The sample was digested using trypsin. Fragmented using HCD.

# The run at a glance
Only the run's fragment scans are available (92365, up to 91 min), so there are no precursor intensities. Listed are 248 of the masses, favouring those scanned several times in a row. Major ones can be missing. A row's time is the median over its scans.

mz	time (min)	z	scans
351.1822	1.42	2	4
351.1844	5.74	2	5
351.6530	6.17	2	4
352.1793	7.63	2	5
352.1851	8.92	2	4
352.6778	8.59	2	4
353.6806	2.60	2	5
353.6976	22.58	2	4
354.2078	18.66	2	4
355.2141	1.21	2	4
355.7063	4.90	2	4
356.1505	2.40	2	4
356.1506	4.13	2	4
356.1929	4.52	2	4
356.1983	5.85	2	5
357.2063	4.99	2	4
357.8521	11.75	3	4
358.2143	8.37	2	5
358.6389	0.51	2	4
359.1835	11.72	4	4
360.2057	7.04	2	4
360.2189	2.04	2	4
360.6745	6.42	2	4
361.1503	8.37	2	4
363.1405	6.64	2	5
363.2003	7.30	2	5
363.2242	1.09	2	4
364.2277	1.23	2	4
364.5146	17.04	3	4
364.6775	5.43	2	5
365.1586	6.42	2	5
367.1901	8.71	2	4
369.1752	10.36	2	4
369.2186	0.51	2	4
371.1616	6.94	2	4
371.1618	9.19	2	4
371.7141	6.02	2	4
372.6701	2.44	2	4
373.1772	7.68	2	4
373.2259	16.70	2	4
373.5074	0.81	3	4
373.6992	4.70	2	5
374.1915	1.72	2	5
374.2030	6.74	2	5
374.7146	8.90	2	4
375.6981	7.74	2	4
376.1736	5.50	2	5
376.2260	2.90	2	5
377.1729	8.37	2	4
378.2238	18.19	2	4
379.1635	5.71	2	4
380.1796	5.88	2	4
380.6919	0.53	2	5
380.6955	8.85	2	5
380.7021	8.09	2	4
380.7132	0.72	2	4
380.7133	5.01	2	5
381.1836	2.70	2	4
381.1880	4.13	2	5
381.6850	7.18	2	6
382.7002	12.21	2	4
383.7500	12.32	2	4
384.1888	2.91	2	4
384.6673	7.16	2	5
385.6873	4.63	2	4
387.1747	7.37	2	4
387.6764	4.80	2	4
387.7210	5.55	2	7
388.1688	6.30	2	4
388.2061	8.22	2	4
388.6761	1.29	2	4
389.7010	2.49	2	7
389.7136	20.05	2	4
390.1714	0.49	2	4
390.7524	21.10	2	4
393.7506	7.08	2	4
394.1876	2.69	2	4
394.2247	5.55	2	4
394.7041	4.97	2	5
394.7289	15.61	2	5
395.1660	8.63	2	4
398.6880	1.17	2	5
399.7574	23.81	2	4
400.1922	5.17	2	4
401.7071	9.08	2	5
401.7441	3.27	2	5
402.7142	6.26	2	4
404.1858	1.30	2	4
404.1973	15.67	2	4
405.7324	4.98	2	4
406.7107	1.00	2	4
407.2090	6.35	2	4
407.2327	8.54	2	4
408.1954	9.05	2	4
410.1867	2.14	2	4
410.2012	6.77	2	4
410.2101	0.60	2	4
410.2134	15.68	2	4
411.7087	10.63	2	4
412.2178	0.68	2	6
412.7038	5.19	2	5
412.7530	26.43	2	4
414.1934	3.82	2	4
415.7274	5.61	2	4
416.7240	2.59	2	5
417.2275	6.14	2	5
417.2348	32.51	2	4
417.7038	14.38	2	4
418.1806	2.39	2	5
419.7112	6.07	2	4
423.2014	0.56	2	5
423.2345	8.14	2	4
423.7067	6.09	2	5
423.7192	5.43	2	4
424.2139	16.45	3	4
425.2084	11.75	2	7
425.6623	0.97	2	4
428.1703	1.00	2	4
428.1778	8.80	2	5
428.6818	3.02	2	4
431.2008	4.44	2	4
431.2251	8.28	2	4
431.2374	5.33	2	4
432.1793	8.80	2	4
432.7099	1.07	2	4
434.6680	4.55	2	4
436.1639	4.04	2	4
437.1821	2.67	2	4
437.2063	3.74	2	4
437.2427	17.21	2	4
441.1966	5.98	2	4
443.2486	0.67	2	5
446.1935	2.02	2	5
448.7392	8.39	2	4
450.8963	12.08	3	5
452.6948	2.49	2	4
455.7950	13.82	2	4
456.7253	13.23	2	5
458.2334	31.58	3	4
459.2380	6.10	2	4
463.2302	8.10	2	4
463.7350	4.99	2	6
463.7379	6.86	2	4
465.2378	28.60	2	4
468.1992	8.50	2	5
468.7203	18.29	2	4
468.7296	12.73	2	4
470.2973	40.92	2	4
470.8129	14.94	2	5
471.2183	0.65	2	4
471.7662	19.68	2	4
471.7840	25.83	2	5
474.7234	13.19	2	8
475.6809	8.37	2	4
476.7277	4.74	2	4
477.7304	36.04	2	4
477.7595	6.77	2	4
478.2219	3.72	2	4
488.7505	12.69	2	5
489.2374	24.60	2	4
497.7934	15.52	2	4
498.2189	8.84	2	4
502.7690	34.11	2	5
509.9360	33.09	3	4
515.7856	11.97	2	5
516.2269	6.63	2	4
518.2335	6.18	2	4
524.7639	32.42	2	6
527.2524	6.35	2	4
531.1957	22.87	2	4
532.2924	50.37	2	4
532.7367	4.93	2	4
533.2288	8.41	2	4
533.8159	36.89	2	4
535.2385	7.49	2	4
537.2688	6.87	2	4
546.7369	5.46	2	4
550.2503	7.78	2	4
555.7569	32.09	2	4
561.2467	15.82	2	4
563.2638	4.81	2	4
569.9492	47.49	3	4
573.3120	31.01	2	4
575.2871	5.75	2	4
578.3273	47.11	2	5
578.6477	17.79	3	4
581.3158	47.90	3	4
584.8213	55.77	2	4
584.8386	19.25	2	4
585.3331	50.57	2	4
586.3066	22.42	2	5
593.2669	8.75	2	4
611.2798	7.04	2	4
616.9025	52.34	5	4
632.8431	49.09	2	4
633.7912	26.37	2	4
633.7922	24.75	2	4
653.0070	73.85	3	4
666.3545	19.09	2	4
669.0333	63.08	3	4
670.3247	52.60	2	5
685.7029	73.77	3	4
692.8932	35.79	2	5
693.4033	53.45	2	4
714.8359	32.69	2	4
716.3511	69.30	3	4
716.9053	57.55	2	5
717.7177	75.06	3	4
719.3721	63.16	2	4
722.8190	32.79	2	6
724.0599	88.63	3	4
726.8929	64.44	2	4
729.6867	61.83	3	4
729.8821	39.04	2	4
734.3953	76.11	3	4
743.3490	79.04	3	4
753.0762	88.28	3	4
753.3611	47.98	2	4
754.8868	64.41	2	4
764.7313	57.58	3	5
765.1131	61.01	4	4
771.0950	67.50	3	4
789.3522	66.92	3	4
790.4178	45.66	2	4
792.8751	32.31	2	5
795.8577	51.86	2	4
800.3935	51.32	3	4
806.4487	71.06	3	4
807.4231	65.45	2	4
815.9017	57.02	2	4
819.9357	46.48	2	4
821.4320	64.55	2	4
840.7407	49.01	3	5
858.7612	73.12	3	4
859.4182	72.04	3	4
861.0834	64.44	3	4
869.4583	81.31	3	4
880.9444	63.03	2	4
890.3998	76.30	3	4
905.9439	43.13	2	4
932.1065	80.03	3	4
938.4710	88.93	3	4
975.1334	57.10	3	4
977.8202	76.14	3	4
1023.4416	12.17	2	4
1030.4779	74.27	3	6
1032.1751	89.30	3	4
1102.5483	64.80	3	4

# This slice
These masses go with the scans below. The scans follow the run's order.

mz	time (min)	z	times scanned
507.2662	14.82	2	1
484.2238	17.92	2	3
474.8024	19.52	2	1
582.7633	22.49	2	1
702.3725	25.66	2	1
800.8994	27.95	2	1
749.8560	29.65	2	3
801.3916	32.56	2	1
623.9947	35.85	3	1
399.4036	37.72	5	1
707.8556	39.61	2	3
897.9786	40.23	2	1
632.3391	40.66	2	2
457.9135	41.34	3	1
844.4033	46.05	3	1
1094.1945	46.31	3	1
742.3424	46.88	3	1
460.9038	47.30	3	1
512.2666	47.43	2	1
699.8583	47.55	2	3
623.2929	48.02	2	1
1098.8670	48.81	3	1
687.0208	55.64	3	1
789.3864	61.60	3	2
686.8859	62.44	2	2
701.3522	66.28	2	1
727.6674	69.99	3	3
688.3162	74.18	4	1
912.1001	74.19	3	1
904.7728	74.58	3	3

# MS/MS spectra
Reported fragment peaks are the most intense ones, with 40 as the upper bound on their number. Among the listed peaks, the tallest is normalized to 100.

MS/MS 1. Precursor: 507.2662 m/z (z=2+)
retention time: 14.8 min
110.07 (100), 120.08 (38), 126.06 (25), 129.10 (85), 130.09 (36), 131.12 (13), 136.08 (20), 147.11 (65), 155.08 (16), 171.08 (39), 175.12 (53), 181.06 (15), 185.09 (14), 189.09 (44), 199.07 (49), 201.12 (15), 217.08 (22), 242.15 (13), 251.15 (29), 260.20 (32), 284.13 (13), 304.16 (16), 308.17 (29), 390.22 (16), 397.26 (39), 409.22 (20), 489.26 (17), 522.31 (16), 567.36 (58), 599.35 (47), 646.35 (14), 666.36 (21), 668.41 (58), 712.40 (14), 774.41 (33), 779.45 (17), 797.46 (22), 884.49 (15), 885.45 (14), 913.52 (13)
Candidates:
  ESETGLHLK (prob. 99%)
Identified fragments: {"147.11": "y1", "260.20": "y2", "397.26": "y3", "567.36": "y5", "668.41": "y6", "797.46": "y7", "884.49": "y8", "217.08": "b2", "129.10": "y1-H2O", "130.09": "y1-NH3", "779.45": "y7-H2O", "390.22": "y7-H2O++", "199.07": "b2-H2O", "189.09": "a2", "251.15": "internal LH", "308.17": "internal GLH", "409.22": "internal TGLH", "110.07": "Imm-H"}

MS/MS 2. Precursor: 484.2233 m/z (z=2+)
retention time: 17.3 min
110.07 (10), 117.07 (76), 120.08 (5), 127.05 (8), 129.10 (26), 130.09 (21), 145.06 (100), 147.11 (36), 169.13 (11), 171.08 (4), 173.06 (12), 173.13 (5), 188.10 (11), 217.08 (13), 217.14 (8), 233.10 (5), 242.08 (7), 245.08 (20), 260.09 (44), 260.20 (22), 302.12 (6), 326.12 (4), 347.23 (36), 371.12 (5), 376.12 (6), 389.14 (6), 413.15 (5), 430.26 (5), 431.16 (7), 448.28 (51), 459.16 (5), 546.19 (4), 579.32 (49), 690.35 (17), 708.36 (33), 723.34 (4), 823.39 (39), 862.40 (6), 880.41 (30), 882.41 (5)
Candidates:
  SGDEMTSLK (prob. 99%)
Identified fragments: {"147.11": "y1", "260.20": "y2", "347.23": "y3", "448.28": "y4", "579.32": "y5", "708.36": "y6", "823.39": "y7", "880.41": "y8", "145.06": "b2", "260.09": "b3", "389.14": "b4", "129.10": "y1-H2O", "130.09": "y1-NH3", "430.26": "y4-H2O", "690.35": "y6-H2O", "862.40": "y8-H2O", "127.05": "b2-H2O", "242.08": "b3-H2O", "371.12": "b4-H2O", "117.07": "a2", "173.06": "internal GD", "217.08": "internal DE-CO", "233.10": "internal MT", "245.08": "internal DE", "376.12": "internal DEM"}

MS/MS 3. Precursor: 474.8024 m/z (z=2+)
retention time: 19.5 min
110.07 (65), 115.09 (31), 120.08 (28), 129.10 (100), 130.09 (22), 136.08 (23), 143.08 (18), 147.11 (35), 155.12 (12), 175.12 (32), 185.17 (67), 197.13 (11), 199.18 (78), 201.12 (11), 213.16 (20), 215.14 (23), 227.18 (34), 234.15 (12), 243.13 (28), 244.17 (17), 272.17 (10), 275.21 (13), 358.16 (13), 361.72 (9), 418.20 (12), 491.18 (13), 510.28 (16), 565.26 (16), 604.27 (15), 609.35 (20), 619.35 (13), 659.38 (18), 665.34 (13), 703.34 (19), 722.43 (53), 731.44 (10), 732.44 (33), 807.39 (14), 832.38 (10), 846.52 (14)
Candidates:
  IILVTHPR (prob. 98%)
Identified fragments: {"175.12": "y1", "272.17": "y2", "510.28": "y4", "609.35": "y5", "722.43": "y6", "361.72": "y6++", "227.18": "b2", "199.18": "a2", "110.07": "Imm-H"}

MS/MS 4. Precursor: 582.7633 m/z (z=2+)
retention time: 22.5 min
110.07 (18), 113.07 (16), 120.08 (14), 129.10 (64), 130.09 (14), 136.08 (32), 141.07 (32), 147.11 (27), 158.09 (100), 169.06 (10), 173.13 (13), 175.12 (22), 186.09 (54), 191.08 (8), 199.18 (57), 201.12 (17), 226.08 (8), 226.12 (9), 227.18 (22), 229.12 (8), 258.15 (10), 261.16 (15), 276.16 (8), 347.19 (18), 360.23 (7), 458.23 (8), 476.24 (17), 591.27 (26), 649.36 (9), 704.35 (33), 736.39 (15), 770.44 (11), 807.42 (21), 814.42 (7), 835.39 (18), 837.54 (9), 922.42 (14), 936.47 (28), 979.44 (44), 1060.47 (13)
Candidates:
  NAGSMLDEAEK (prob. 99%)
Identified fragments: {"147.11": "y1", "276.16": "y2", "347.19": "y3", "476.24": "y4", "591.27": "y5", "704.35": "y6", "835.39": "y7", "922.42": "y8", "979.44": "y9", "186.09": "b2", "129.10": "y1-H2O", "130.09": "y1-NH3", "258.15": "y2-H2O", "458.23": "y4-H2O", "169.06": "b2-NH3", "226.08": "b3-NH3", "158.09": "a2", "201.12": "internal LD-CO", "229.12": "internal LD"}

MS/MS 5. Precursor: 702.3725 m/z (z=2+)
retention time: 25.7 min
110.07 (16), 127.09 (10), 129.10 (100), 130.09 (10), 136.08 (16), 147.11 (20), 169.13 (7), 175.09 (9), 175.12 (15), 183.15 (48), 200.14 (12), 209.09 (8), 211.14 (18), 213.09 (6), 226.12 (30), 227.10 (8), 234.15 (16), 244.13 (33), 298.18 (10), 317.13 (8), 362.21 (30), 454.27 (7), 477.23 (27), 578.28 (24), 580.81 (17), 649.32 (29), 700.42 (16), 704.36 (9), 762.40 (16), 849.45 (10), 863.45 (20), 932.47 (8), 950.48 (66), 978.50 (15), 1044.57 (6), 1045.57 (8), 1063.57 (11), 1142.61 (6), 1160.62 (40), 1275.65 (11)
Candidates:
  VPSEKTETVANTK (prob. 80%)
  anything else (prob. 20%)
Identified fragments: {"147.11": "y1", "362.21": "y3", "762.40": "y7", "863.45": "y8", "129.10": "y1-H2O", "130.09": "y1-NH3", "169.13": "a2"}

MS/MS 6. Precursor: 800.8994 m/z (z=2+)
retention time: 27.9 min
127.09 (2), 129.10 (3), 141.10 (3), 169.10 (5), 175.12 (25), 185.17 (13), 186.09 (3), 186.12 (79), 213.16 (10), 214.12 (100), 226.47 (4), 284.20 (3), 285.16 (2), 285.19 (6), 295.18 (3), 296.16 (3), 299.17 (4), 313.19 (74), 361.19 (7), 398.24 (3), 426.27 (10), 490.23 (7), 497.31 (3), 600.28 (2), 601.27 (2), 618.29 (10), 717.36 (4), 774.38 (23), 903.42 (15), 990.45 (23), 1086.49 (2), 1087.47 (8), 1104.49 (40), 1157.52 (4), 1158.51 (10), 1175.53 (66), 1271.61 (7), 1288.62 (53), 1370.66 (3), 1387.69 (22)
Candidates:
  NVVIANSEGVQEADR (prob. 99%)
Identified fragments: {"175.12": "y1", "361.19": "y3", "490.23": "y4", "618.29": "y5", "717.36": "y6", "774.38": "y7", "903.42": "y8", "990.45": "y9", "1104.49": "y10", "1175.53": "y11", "1288.62": "y12", "1387.69": "y13", "214.12": "b2", "313.19": "b3", "426.27": "b4", "497.31": "b5", "600.28": "y5-H2O", "1086.49": "y10-H2O", "1087.47": "y10-NH3", "1157.52": "y11-H2O", "1158.51": "y11-NH3", "1370.66": "y13-NH3", "295.18": "b3-H2O", "296.16": "b3-NH3", "186.12": "a2", "285.19": "a3", "185.17": "internal VI-CO", "213.16": "internal VI", "284.20": "internal VIA", "285.16": "internal GVQ", "299.17": "internal IAN", "398.24": "internal VIAN"}

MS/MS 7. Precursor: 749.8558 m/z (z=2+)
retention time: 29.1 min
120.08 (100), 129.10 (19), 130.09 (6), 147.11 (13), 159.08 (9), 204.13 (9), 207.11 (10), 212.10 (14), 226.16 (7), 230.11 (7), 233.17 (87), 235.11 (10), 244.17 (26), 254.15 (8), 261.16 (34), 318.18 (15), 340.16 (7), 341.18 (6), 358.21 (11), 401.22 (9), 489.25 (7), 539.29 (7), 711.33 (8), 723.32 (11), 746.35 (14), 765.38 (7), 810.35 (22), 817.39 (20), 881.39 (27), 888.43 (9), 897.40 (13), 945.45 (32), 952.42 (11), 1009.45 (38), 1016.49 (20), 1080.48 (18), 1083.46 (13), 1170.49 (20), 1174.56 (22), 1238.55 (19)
Candidates:
  FLGTAGAASSM(ox)MNPK (prob. 95%)
Identified fragments: {"147.11": "y1", "244.17": "y2", "489.25": "y4", "723.32": "y6", "810.35": "y7", "881.39": "y8", "952.42": "y9", "1009.45": "y10", "1080.48": "y11", "1238.55": "y13", "261.16": "b2", "318.18": "b3", "129.10": "y1-H2O", "130.09": "y1-NH3", "226.16": "y2-H2O", "341.18": "y3-NH3", "746.35": "y7-CH4SO", "817.39": "y8-CH4SO", "888.43": "y9-CH4SO", "945.45": "y10-CH4SO", "1016.49": "y11-CH4SO", "1174.56": "y13-CH4SO", "401.22": "b4-H2O", "233.17": "a2", "159.08": "internal GT", "212.10": "internal NP", "230.11": "internal GTA", "120.08": "Imm-F"}

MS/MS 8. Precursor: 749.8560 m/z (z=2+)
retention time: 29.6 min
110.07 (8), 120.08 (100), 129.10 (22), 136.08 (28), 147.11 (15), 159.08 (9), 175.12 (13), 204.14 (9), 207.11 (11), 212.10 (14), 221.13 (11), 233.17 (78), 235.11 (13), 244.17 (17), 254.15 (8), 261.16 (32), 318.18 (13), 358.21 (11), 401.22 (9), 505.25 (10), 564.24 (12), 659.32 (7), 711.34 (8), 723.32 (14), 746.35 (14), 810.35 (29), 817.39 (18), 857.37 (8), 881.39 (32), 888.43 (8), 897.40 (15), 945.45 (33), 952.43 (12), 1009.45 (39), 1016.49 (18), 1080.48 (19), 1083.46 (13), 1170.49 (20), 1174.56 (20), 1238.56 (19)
Same precursor as scan 7. A modification may sit on another residue here, which would move the fragments between the two sites. Recurring here: that scan's y2, y6, y7, y8, y9, y10, y11 and y13.
Candidates:
  FLGTAGAASSMM(ox)NPK (prob. 95%)
Identified fragments: {"147.11": "y1", "244.17": "y2", "358.21": "y3", "505.25": "y4", "723.32": "y6", "810.35": "y7", "881.39": "y8", "952.43": "y9", "1009.45": "y10", "1080.48": "y11", "1238.56": "y13", "261.16": "b2", "318.18": "b3", "129.10": "y1-H2O", "659.32": "y6-CH4SO", "746.35": "y7-CH4SO", "817.39": "y8-CH4SO", "888.43": "y9-CH4SO", "945.45": "y10-CH4SO", "1016.49": "y11-CH4SO", "1174.56": "y13-CH4SO", "401.22": "b4-H2O", "233.17": "a2", "159.08": "internal GT", "212.10": "internal NP", "120.08": "Imm-F"}

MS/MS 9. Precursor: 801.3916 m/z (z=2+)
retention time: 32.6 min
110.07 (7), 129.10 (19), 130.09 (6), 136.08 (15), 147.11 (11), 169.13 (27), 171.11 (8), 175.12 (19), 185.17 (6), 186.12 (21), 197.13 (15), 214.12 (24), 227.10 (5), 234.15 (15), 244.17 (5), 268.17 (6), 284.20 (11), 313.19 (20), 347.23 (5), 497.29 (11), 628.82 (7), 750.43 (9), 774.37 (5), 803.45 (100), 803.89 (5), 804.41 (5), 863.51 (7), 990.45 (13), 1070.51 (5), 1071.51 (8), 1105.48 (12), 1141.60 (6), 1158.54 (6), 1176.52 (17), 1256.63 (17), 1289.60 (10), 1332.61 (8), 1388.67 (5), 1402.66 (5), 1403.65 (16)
Compared with scan 6, the neutral mass is about 0.98 Da heavier. Recurring here: that scan's b2, b3, y1 and y9. Moved by the same mass: that scan's y10 to 1105.48, y11 to 1176.52, y12 to 1289.60, y13 to 1388.67.
Candidates:
  NVVIAN(deam)SEGVQEADR (prob. 99%)
Identified fragments: {"175.12": "y1", "990.45": "y9", "1105.48": "y10", "1176.52": "y11", "1289.60": "y12", "1388.67": "y13", "214.12": "b2", "313.19": "b3", "186.12": "a2", "284.20": "internal VIA"}

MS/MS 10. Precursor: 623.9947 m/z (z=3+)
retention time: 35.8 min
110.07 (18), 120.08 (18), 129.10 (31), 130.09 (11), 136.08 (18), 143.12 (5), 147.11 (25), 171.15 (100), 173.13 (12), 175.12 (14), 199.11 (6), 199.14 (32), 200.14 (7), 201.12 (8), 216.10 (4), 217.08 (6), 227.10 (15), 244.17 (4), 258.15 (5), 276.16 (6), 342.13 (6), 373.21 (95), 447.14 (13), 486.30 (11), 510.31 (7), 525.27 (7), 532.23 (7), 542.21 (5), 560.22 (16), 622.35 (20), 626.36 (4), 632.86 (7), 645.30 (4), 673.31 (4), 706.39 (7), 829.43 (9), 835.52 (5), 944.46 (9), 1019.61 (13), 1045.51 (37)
Candidates:
  EETVFGSTPSPARPLGPK (prob. 90%)
Identified fragments: {"147.11": "y1", "244.17": "y2", "835.52": "y8", "1019.61": "y10", "510.31": "y10++", "632.86": "y13++", "706.39": "y14++", "129.10": "y1-H2O", "130.09": "y1-NH3", "342.13": "b3-H2O", "645.30": "b6-H2O", "120.08": "Imm-F"}

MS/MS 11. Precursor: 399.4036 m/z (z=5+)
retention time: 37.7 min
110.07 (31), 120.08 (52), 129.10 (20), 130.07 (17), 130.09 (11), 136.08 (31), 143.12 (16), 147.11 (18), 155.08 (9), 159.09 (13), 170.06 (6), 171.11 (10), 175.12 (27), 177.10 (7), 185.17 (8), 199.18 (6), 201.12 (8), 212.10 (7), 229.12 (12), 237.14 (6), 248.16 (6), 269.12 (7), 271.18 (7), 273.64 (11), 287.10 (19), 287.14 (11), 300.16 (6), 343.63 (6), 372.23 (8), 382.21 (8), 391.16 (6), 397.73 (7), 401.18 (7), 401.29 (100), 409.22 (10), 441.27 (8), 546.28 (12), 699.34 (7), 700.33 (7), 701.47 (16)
Candidates:
  KSEHAFYLNWAVHSFR picked at isotope +1 (prob. 50%)
  KSEHAFYLDWAVHSFR (prob. 10%)
  anything else (prob. 40%)
Identified fragments (best match): {"175.12": "y1", "409.22": "y3", "546.28": "y4", "273.64": "y4++", "700.33": "b6", "110.07": "Imm-H", "120.08": "Imm-F", "136.08": "Imm-Y", "159.09": "Imm-W"}

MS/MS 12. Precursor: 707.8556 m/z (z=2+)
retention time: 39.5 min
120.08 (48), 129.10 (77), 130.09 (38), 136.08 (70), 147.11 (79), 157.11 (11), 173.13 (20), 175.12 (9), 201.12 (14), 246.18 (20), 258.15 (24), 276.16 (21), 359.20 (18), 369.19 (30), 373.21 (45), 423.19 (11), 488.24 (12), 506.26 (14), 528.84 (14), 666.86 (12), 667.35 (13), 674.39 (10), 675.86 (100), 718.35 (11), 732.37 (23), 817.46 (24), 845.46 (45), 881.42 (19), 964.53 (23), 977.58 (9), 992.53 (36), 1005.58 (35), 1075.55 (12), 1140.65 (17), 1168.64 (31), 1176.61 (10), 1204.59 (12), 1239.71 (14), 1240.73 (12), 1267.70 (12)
Candidates:
  RPDYISIFM(ox)EK (prob. 99%)
Identified fragments: {"147.11": "y1", "276.16": "y2", "423.19": "y3", "369.19": "b3", "732.37": "b6", "845.46": "b7", "992.53": "b8", "129.10": "y1-H2O", "130.09": "y1-NH3", "258.15": "y2-H2O", "359.20": "y3-CH4SO", "506.26": "y4-CH4SO", "817.46": "a7", "964.53": "a8", "675.86": "p-CH4SO++", "120.08": "Imm-F", "136.08": "Imm-Y"}
Another precursor seems to contribute: LSDGYYVMDPEK [z=2] - b2 201.12, y3 373.21, y4 488.24, y6 718.35, y7 881.42

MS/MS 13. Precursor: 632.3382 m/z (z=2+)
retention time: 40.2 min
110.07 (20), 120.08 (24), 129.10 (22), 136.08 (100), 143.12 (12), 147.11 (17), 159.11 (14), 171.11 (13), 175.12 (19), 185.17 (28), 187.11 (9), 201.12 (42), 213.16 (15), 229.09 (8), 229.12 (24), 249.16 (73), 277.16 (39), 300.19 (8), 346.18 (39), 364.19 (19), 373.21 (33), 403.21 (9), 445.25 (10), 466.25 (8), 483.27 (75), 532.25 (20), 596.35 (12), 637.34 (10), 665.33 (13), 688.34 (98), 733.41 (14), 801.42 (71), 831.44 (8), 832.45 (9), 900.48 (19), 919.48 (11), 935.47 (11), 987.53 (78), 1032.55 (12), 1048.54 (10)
Candidates:
  YLSVLGVENNR (prob. 99%)
Identified fragments: {"175.12": "y1", "403.21": "y3", "532.25": "y4", "688.34": "y6", "801.42": "y7", "987.53": "y9", "277.16": "b2", "364.19": "b3", "346.18": "b3-H2O", "445.25": "b4-H2O", "249.16": "a2", "143.12": "internal LG-CO", "159.11": "internal SV-CO", "171.11": "internal LG", "185.17": "internal VL-CO", "187.11": "internal SV", "201.12": "internal LS", "213.16": "internal VL", "229.09": "internal NN", "229.12": "internal VE", "300.19": "internal LSV", "136.08": "Imm-Y"}

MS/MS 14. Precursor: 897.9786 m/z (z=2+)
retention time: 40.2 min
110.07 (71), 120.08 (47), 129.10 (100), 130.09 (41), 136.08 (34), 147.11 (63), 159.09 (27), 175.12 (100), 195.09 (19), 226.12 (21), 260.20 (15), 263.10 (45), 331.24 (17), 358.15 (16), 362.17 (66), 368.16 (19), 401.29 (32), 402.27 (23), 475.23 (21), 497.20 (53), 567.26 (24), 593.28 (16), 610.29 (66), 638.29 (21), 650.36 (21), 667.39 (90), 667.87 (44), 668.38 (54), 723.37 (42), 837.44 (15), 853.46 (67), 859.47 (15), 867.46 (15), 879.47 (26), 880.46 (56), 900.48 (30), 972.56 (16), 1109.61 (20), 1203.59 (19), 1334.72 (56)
Candidates:
  FDVVPQHIQNQLSAAK (prob. 90%)
Identified fragments: {"147.11": "y1", "859.47": "y8", "972.56": "y9", "1109.61": "y10", "1334.72": "y12", "667.87": "y12++", "263.10": "b2", "362.17": "b3", "129.10": "y1-H2O", "130.09": "y1-NH3", "110.07": "Imm-H", "120.08": "Imm-F"}

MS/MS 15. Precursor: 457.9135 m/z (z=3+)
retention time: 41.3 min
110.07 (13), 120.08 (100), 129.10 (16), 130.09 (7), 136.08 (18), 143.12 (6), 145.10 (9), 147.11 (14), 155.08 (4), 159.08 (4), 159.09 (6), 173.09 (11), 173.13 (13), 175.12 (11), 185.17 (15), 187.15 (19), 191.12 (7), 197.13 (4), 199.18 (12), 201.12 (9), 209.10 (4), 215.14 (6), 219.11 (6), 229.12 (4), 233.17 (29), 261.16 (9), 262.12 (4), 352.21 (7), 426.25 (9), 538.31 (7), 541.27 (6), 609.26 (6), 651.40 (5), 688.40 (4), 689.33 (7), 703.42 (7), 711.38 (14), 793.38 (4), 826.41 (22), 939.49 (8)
Candidates:
  LFATLDGLDHAAK (prob. 99%)
Identified fragments: {"147.11": "y1", "145.10": "y3++", "426.25": "y4", "541.27": "y5", "711.38": "y7", "826.41": "y8", "939.49": "y9", "261.16": "b2", "129.10": "y1-H2O", "130.09": "y1-NH3", "201.12": "y2-NH3", "233.17": "a2", "155.08": "internal AT-H2O", "173.09": "internal AT", "187.15": "internal TL-CO", "191.12": "internal FA-CO", "197.13": "internal TL-H2O", "209.10": "internal HA", "215.14": "internal TL", "219.11": "internal FA", "229.12": "internal LD", "110.07": "Imm-H", "120.08": "Imm-F"}

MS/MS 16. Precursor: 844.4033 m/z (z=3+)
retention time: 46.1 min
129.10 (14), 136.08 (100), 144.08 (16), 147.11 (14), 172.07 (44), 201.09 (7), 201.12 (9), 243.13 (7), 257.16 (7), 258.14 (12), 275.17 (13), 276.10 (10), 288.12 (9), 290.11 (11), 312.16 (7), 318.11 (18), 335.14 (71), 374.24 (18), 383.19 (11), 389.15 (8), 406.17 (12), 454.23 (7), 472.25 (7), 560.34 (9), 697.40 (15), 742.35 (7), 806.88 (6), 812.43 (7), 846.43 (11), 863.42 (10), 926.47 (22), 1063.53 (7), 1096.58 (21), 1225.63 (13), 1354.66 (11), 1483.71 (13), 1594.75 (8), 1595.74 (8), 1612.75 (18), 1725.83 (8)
Candidates: none found

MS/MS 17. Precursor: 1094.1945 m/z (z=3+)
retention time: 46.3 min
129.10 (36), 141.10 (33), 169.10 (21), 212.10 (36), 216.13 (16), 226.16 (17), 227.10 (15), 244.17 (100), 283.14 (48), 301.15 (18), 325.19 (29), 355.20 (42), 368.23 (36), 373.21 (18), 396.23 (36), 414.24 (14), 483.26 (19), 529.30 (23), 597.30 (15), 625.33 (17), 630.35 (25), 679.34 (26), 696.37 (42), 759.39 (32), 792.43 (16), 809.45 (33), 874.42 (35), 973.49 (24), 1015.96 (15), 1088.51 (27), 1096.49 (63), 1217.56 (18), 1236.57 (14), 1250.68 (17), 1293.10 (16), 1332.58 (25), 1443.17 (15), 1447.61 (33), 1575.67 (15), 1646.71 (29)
Candidates:
  APNLSNVISKPEPSTVAQDDEDVDETGVEPK (prob. 99%)
Identified fragments: {"244.17": "y2", "373.21": "y3", "529.30": "y5", "630.35": "y6", "759.39": "y7", "874.42": "y8", "973.49": "y9", "1088.51": "y10", "1217.56": "y11", "1332.58": "y12", "1447.61": "y13", "1575.67": "y14", "1646.71": "y15", "1015.96": "y19++", "1236.57": "y23++", "1293.10": "y24++", "1443.17": "y27++", "169.10": "b2", "283.14": "b3", "396.23": "b4", "483.26": "b5", "597.30": "b6", "696.37": "b7", "809.45": "b8", "1250.68": "b12", "129.10": "y1-H2O", "226.16": "y2-H2O", "355.20": "y3-H2O", "679.34": "b7-NH3", "792.43": "b8-NH3", "141.10": "a2", "368.23": "a4", "212.10": "internal PN", "216.13": "internal SK", "227.10": "internal PE", "301.15": "internal SNV", "325.19": "internal PNL", "414.24": "internal LSNV", "625.33": "internal PNLSNV"}

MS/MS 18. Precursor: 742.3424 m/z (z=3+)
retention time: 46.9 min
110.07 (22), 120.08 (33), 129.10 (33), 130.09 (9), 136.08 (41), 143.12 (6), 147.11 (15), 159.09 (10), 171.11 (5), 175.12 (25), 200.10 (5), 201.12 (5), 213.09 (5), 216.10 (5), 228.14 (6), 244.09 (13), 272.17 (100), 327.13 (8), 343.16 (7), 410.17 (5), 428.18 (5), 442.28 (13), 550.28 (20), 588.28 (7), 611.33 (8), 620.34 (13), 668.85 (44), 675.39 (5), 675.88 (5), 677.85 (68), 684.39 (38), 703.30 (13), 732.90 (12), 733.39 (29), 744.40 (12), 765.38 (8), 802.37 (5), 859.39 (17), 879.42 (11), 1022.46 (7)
Candidates:
  TSQQALFPDNTYGVDSGGDPR (prob. 90%)
Identified fragments: {"175.12": "y1", "272.17": "y2", "588.28": "y6", "703.30": "y7", "802.37": "y8", "859.39": "y9", "1022.46": "y10", "428.18": "b4-NH3", "327.13": "internal PDN", "120.08": "Imm-F", "136.08": "Imm-Y"}

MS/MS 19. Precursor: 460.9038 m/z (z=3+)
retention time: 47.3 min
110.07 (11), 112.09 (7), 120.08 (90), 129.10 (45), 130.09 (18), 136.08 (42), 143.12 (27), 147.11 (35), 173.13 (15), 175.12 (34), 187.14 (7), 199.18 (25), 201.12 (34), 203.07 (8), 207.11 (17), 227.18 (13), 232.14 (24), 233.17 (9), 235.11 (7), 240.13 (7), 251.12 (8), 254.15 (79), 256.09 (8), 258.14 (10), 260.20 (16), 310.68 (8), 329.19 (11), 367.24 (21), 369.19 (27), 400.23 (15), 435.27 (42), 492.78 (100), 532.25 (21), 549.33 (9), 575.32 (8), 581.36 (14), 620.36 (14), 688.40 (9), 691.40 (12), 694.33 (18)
Candidates:
  RPDYISIFME(-h2o)K (prob. 35%)
  anything else (prob. 65%)
Identified fragments: {"147.11": "y1", "258.14": "y2", "369.19": "b3", "532.25": "b4", "129.10": "y1-H2O", "130.09": "y1-NH3", "240.13": "y2-H2O", "112.09": "Imm-R-NH3", "120.08": "Imm-F", "136.08": "Imm-Y"}

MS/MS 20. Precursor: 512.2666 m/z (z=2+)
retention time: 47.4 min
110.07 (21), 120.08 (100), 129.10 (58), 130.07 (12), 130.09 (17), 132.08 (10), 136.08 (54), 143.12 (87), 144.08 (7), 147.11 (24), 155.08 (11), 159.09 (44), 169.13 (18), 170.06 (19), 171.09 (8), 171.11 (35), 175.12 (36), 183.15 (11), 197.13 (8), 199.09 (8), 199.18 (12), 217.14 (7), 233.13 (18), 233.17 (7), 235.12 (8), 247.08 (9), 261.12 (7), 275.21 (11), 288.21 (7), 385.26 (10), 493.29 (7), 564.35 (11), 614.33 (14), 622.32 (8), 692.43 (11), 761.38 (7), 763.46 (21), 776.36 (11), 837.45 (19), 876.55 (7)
Candidates:
  WGTDYLLR (prob. 99%)
Identified fragments: {"175.12": "y1", "288.21": "y2", "564.35": "y4", "837.45": "y7", "136.08": "Imm-Y", "159.09": "Imm-W"}

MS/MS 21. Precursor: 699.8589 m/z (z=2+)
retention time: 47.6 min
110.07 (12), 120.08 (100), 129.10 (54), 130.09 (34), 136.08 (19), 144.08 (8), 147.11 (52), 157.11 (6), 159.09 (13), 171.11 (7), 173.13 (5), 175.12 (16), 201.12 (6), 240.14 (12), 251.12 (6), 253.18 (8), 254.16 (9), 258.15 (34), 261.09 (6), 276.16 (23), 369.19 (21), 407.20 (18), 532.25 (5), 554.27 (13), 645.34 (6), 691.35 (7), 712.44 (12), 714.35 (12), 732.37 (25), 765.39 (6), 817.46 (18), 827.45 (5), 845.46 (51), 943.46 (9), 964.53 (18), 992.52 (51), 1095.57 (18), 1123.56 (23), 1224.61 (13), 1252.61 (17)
Compared with scan 12, the neutral mass is about 15.99 Da lighter. Recurring here: scan 12's b3, b6, b7, b8, y1 and y2. Shifted by that mass: scan 12's y3 to 407.20.
Candidates:
  RPDYISIFMEK (prob. 99%)
Identified fragments: {"147.11": "y1", "276.16": "y2", "407.20": "y3", "554.27": "y4", "254.16": "b2", "369.19": "b3", "532.25": "b4", "645.34": "b5", "732.37": "b6", "845.46": "b7", "992.52": "b8", "1123.56": "b9", "1252.61": "b10", "129.10": "y1-H2O", "130.09": "y1-NH3", "258.15": "y2-H2O", "827.45": "b7-H2O", "817.46": "a7", "964.53": "a8", "1095.57": "a9", "1224.61": "a10", "691.35": "p-NH3++", "173.13": "internal IS-CO", "201.12": "internal IS", "261.09": "internal ME", "120.08": "Imm-F", "136.08": "Imm-Y"}

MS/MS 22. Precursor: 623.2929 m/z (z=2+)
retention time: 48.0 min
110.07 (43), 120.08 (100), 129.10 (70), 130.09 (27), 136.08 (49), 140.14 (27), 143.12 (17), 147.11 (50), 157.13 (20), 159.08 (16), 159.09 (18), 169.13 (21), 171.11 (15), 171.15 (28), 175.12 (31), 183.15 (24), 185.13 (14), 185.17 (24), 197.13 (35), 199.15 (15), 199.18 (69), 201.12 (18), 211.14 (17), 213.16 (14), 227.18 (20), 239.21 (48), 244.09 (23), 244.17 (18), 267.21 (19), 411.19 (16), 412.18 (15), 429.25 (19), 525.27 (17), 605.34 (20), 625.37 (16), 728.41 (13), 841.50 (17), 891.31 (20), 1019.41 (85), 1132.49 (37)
Candidates: unassigned

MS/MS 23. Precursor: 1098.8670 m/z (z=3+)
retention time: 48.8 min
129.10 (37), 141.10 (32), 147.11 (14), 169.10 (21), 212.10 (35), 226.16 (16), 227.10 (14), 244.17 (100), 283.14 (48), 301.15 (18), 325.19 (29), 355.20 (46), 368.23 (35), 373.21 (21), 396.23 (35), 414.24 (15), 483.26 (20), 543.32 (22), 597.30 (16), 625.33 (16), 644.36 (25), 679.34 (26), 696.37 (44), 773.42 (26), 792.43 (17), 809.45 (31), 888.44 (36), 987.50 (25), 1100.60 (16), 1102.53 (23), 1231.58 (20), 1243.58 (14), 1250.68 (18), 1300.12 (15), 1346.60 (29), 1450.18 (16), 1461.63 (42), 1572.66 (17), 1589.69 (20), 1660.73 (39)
Candidates: unidentified

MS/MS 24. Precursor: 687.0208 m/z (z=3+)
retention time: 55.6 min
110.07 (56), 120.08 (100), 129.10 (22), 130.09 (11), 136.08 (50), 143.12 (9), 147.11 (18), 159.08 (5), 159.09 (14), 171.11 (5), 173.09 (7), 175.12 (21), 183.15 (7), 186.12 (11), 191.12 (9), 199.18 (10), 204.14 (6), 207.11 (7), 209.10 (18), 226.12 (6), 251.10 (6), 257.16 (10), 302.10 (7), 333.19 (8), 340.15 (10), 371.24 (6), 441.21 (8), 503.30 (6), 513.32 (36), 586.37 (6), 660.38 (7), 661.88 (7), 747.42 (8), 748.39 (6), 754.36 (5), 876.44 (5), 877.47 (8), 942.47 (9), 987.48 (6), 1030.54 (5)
Candidates:
  TTHTPSFLGLQQNMGLWK (prob. 45%)
  TTHTPSFLGLQQNMGIWK (prob. 45%)
Identified fragments (best match): {"147.11": "y1", "333.19": "y2", "503.30": "y4", "876.44": "y7", "441.21": "b4", "942.47": "b9", "129.10": "y1-H2O", "130.09": "y1-NH3", "987.48": "y8-NH3", "754.36": "b7-H2O", "143.12": "internal LG-CO", "171.11": "internal LG", "110.07": "Imm-H", "120.08": "Imm-F", "159.09": "Imm-W"}

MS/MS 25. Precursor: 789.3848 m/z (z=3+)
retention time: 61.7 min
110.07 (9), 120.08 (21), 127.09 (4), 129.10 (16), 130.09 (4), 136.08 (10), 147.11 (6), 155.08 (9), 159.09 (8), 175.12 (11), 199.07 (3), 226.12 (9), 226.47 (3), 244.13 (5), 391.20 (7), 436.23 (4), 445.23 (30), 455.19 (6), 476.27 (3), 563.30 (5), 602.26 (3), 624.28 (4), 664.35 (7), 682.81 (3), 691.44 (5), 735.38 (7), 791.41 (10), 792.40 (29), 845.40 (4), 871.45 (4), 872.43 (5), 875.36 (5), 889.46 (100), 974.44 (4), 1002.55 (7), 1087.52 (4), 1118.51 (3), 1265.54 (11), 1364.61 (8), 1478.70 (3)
Candidates:
  DKFPGANDFGSEVIPGATSLGMR (prob. 99%)
Identified fragments: {"175.12": "y1", "476.27": "y4", "563.30": "y5", "664.35": "y6", "735.38": "y7", "792.40": "y8", "889.46": "y9", "445.23": "y9++", "1002.55": "y10", "244.13": "b2", "391.20": "b3", "1265.54": "b12", "1364.61": "b13", "682.81": "b13++", "871.45": "y9-H2O", "872.43": "y9-NH3", "436.23": "y9-H2O++", "226.12": "b2-H2O", "974.44": "b9-H2O", "1118.51": "b11-H2O", "624.28": "b12-H2O++", "1087.52": "b22-H2O++", "127.09": "internal PG-CO", "155.08": "internal PG", "455.19": "internal PGAND", "602.26": "internal PGANDF", "120.08": "Imm-F"}

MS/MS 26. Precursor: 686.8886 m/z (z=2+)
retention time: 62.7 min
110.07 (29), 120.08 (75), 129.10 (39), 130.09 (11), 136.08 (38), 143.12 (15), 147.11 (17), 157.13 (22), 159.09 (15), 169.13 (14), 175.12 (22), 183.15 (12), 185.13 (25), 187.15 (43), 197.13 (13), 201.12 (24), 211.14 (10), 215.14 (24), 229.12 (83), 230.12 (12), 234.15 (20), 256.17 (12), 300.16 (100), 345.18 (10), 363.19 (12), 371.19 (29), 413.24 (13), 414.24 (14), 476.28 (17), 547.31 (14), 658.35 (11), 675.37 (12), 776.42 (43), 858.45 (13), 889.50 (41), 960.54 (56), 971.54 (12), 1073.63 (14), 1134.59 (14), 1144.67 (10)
Candidates:
  LDALALTQALESK (prob. 99%)
Identified fragments: {"147.11": "y1", "234.15": "y2", "363.19": "y3", "476.28": "y4", "547.31": "y5", "675.37": "y6", "776.42": "y7", "889.50": "y8", "960.54": "y9", "1073.63": "y10", "1144.67": "y11", "229.12": "b2", "300.16": "b3", "413.24": "b4", "129.10": "y1-H2O", "130.09": "y1-NH3", "345.18": "y3-H2O", "658.35": "y6-NH3", "201.12": "a2", "157.13": "internal AL-CO", "185.13": "internal AL", "187.15": "internal LT-CO", "197.13": "internal LT-H2O", "215.14": "internal LT", "256.17": "internal ALA", "371.19": "internal DALA", "414.24": "internal ALTQ"}

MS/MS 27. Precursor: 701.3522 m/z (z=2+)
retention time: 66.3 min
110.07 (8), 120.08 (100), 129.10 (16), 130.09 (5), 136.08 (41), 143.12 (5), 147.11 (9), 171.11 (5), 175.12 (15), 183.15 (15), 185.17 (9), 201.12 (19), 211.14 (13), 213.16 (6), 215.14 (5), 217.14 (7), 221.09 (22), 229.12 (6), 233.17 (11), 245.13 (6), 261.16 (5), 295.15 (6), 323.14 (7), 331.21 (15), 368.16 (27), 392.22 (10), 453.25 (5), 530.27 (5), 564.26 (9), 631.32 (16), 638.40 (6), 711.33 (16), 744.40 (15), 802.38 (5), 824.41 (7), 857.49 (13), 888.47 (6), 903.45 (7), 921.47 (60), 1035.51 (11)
Candidates:
  YGFIPLFGDGSTK (prob. 90%)
Identified fragments: {"147.11": "y1", "392.22": "y4", "564.26": "y6", "711.33": "y7", "824.41": "y8", "921.47": "y9", "221.09": "b2", "368.16": "b3", "129.10": "y1-H2O", "130.09": "y1-NH3", "903.45": "y9-H2O", "183.15": "internal IP-CO", "211.14": "internal IP", "233.17": "internal FI-CO", "261.16": "internal FI", "530.27": "internal PLFGD", "120.08": "Imm-F", "136.08": "Imm-Y"}

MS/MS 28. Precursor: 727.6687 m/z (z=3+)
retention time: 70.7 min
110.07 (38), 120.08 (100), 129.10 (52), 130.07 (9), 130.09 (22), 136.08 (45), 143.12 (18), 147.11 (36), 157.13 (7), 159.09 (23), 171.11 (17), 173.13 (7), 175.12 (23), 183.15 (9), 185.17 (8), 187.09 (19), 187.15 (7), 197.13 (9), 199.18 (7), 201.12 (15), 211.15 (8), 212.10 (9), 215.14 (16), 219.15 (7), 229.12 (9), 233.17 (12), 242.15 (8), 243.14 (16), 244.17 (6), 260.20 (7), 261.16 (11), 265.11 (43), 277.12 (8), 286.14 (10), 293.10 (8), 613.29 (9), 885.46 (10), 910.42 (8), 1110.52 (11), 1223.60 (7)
Candidates: unassigned

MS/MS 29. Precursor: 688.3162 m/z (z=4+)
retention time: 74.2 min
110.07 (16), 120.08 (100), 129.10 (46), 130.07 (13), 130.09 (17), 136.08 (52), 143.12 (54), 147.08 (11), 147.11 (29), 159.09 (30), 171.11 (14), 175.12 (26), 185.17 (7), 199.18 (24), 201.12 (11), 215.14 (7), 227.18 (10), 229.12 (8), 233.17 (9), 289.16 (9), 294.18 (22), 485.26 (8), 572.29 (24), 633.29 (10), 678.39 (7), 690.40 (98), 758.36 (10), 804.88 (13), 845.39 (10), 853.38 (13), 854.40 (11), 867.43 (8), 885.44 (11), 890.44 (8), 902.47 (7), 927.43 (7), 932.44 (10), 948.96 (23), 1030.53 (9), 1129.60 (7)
Candidates:
  DYKEPPPAPLFEPGELSSWSFYR, carrying a calcium ion in place of two protons (+37.947 Da) at an undetermined site (prob. 40%)
  anything else (prob. 60%)
Identified fragments: {"175.12": "y1", "485.26": "y3", "572.29": "y4", "758.36": "y5", "845.39": "y6", "932.44": "y7", "633.29": "b5", "853.38": "b15++", "120.08": "Imm-F", "136.08": "Imm-Y", "159.09": "Imm-W"}

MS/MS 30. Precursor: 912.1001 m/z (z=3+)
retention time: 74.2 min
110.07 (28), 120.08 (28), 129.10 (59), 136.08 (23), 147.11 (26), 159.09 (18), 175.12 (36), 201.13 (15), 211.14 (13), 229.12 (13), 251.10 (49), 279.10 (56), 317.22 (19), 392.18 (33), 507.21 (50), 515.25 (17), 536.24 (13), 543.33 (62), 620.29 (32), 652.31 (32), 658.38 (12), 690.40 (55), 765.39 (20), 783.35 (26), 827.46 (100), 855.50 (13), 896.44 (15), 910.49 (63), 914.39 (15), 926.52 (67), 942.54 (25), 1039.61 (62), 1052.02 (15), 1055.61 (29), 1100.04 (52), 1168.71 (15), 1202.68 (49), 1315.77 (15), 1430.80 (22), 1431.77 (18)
Candidates: no peptide assigned

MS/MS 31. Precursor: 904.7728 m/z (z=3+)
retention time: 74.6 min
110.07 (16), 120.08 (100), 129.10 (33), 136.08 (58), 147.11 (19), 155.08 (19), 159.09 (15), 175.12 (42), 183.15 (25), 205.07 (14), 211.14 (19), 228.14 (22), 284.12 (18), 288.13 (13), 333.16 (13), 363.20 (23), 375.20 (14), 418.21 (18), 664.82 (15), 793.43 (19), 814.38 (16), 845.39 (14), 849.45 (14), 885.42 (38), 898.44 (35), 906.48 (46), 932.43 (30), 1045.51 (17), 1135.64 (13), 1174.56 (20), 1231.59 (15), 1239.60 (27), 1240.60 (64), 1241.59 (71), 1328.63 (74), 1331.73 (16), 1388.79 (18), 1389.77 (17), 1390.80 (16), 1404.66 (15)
Candidates:
  DYKEPPPAPLFEPGELSSWSFYR (prob. 90%)
Identified fragments: {"175.12": "y1", "845.39": "y6", "932.43": "y7", "1045.51": "y8", "1174.56": "y9", "1231.59": "y10", "1328.63": "y11", "664.82": "y11++", "898.44": "b8", "284.12": "internal EPG", "363.20": "internal PPPA", "120.08": "Imm-F", "136.08": "Imm-Y", "159.09": "Imm-W"}

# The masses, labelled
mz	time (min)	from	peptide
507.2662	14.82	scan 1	ESETGLHLK
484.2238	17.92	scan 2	SGDEMTSLK
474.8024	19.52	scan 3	IILVTHPR
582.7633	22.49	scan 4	NAGSMLDEAEK
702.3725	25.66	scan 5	VPSEKTETVANTK (uncertain)
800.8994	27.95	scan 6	NVVIANSEGVQEADR
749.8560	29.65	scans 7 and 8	FLGTAGAASSM(ox)MNPK
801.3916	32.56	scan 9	NVVIAN(deam)SEGVQEADR
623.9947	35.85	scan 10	EETVFGSTPSPARPLGPK
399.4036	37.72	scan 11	KSEHAFYLNWAVHSFR picked at isotope +1 (only a guess)
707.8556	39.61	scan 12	RPDYISIFM(ox)EK
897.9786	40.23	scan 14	FDVVPQHIQNQLSAAK
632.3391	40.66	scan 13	YLSVLGVENNR
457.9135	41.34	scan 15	LFATLDGLDHAAK
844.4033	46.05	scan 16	unassigned
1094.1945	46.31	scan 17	APNLSNVISKPEPSTVAQDDEDVDETGVEPK
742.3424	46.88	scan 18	TSQQALFPDNTYGVDSGGDPR
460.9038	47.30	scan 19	RPDYISIFME(-h2o)K (only a guess)
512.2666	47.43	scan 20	WGTDYLLR
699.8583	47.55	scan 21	RPDYISIFMEK
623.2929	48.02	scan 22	unassigned
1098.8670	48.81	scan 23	unassigned
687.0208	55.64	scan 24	TTHTPSFLGLQQNMGLWK (I or L uncertain)
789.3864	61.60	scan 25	DKFPGANDFGSEVIPGATSLGMR
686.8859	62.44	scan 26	LDALALTQALESK
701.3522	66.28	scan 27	YGFIPLFGDGSTK
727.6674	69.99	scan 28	unassigned
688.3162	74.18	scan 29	DYKEPPPAPLFEPGELSSWSFYR + a calcium ion in place of two protons (+37.947 Da) (site open) (only a guess)
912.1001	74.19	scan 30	unassigned
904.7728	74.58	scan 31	DYKEPPPAPLFEPGELSSWSFYR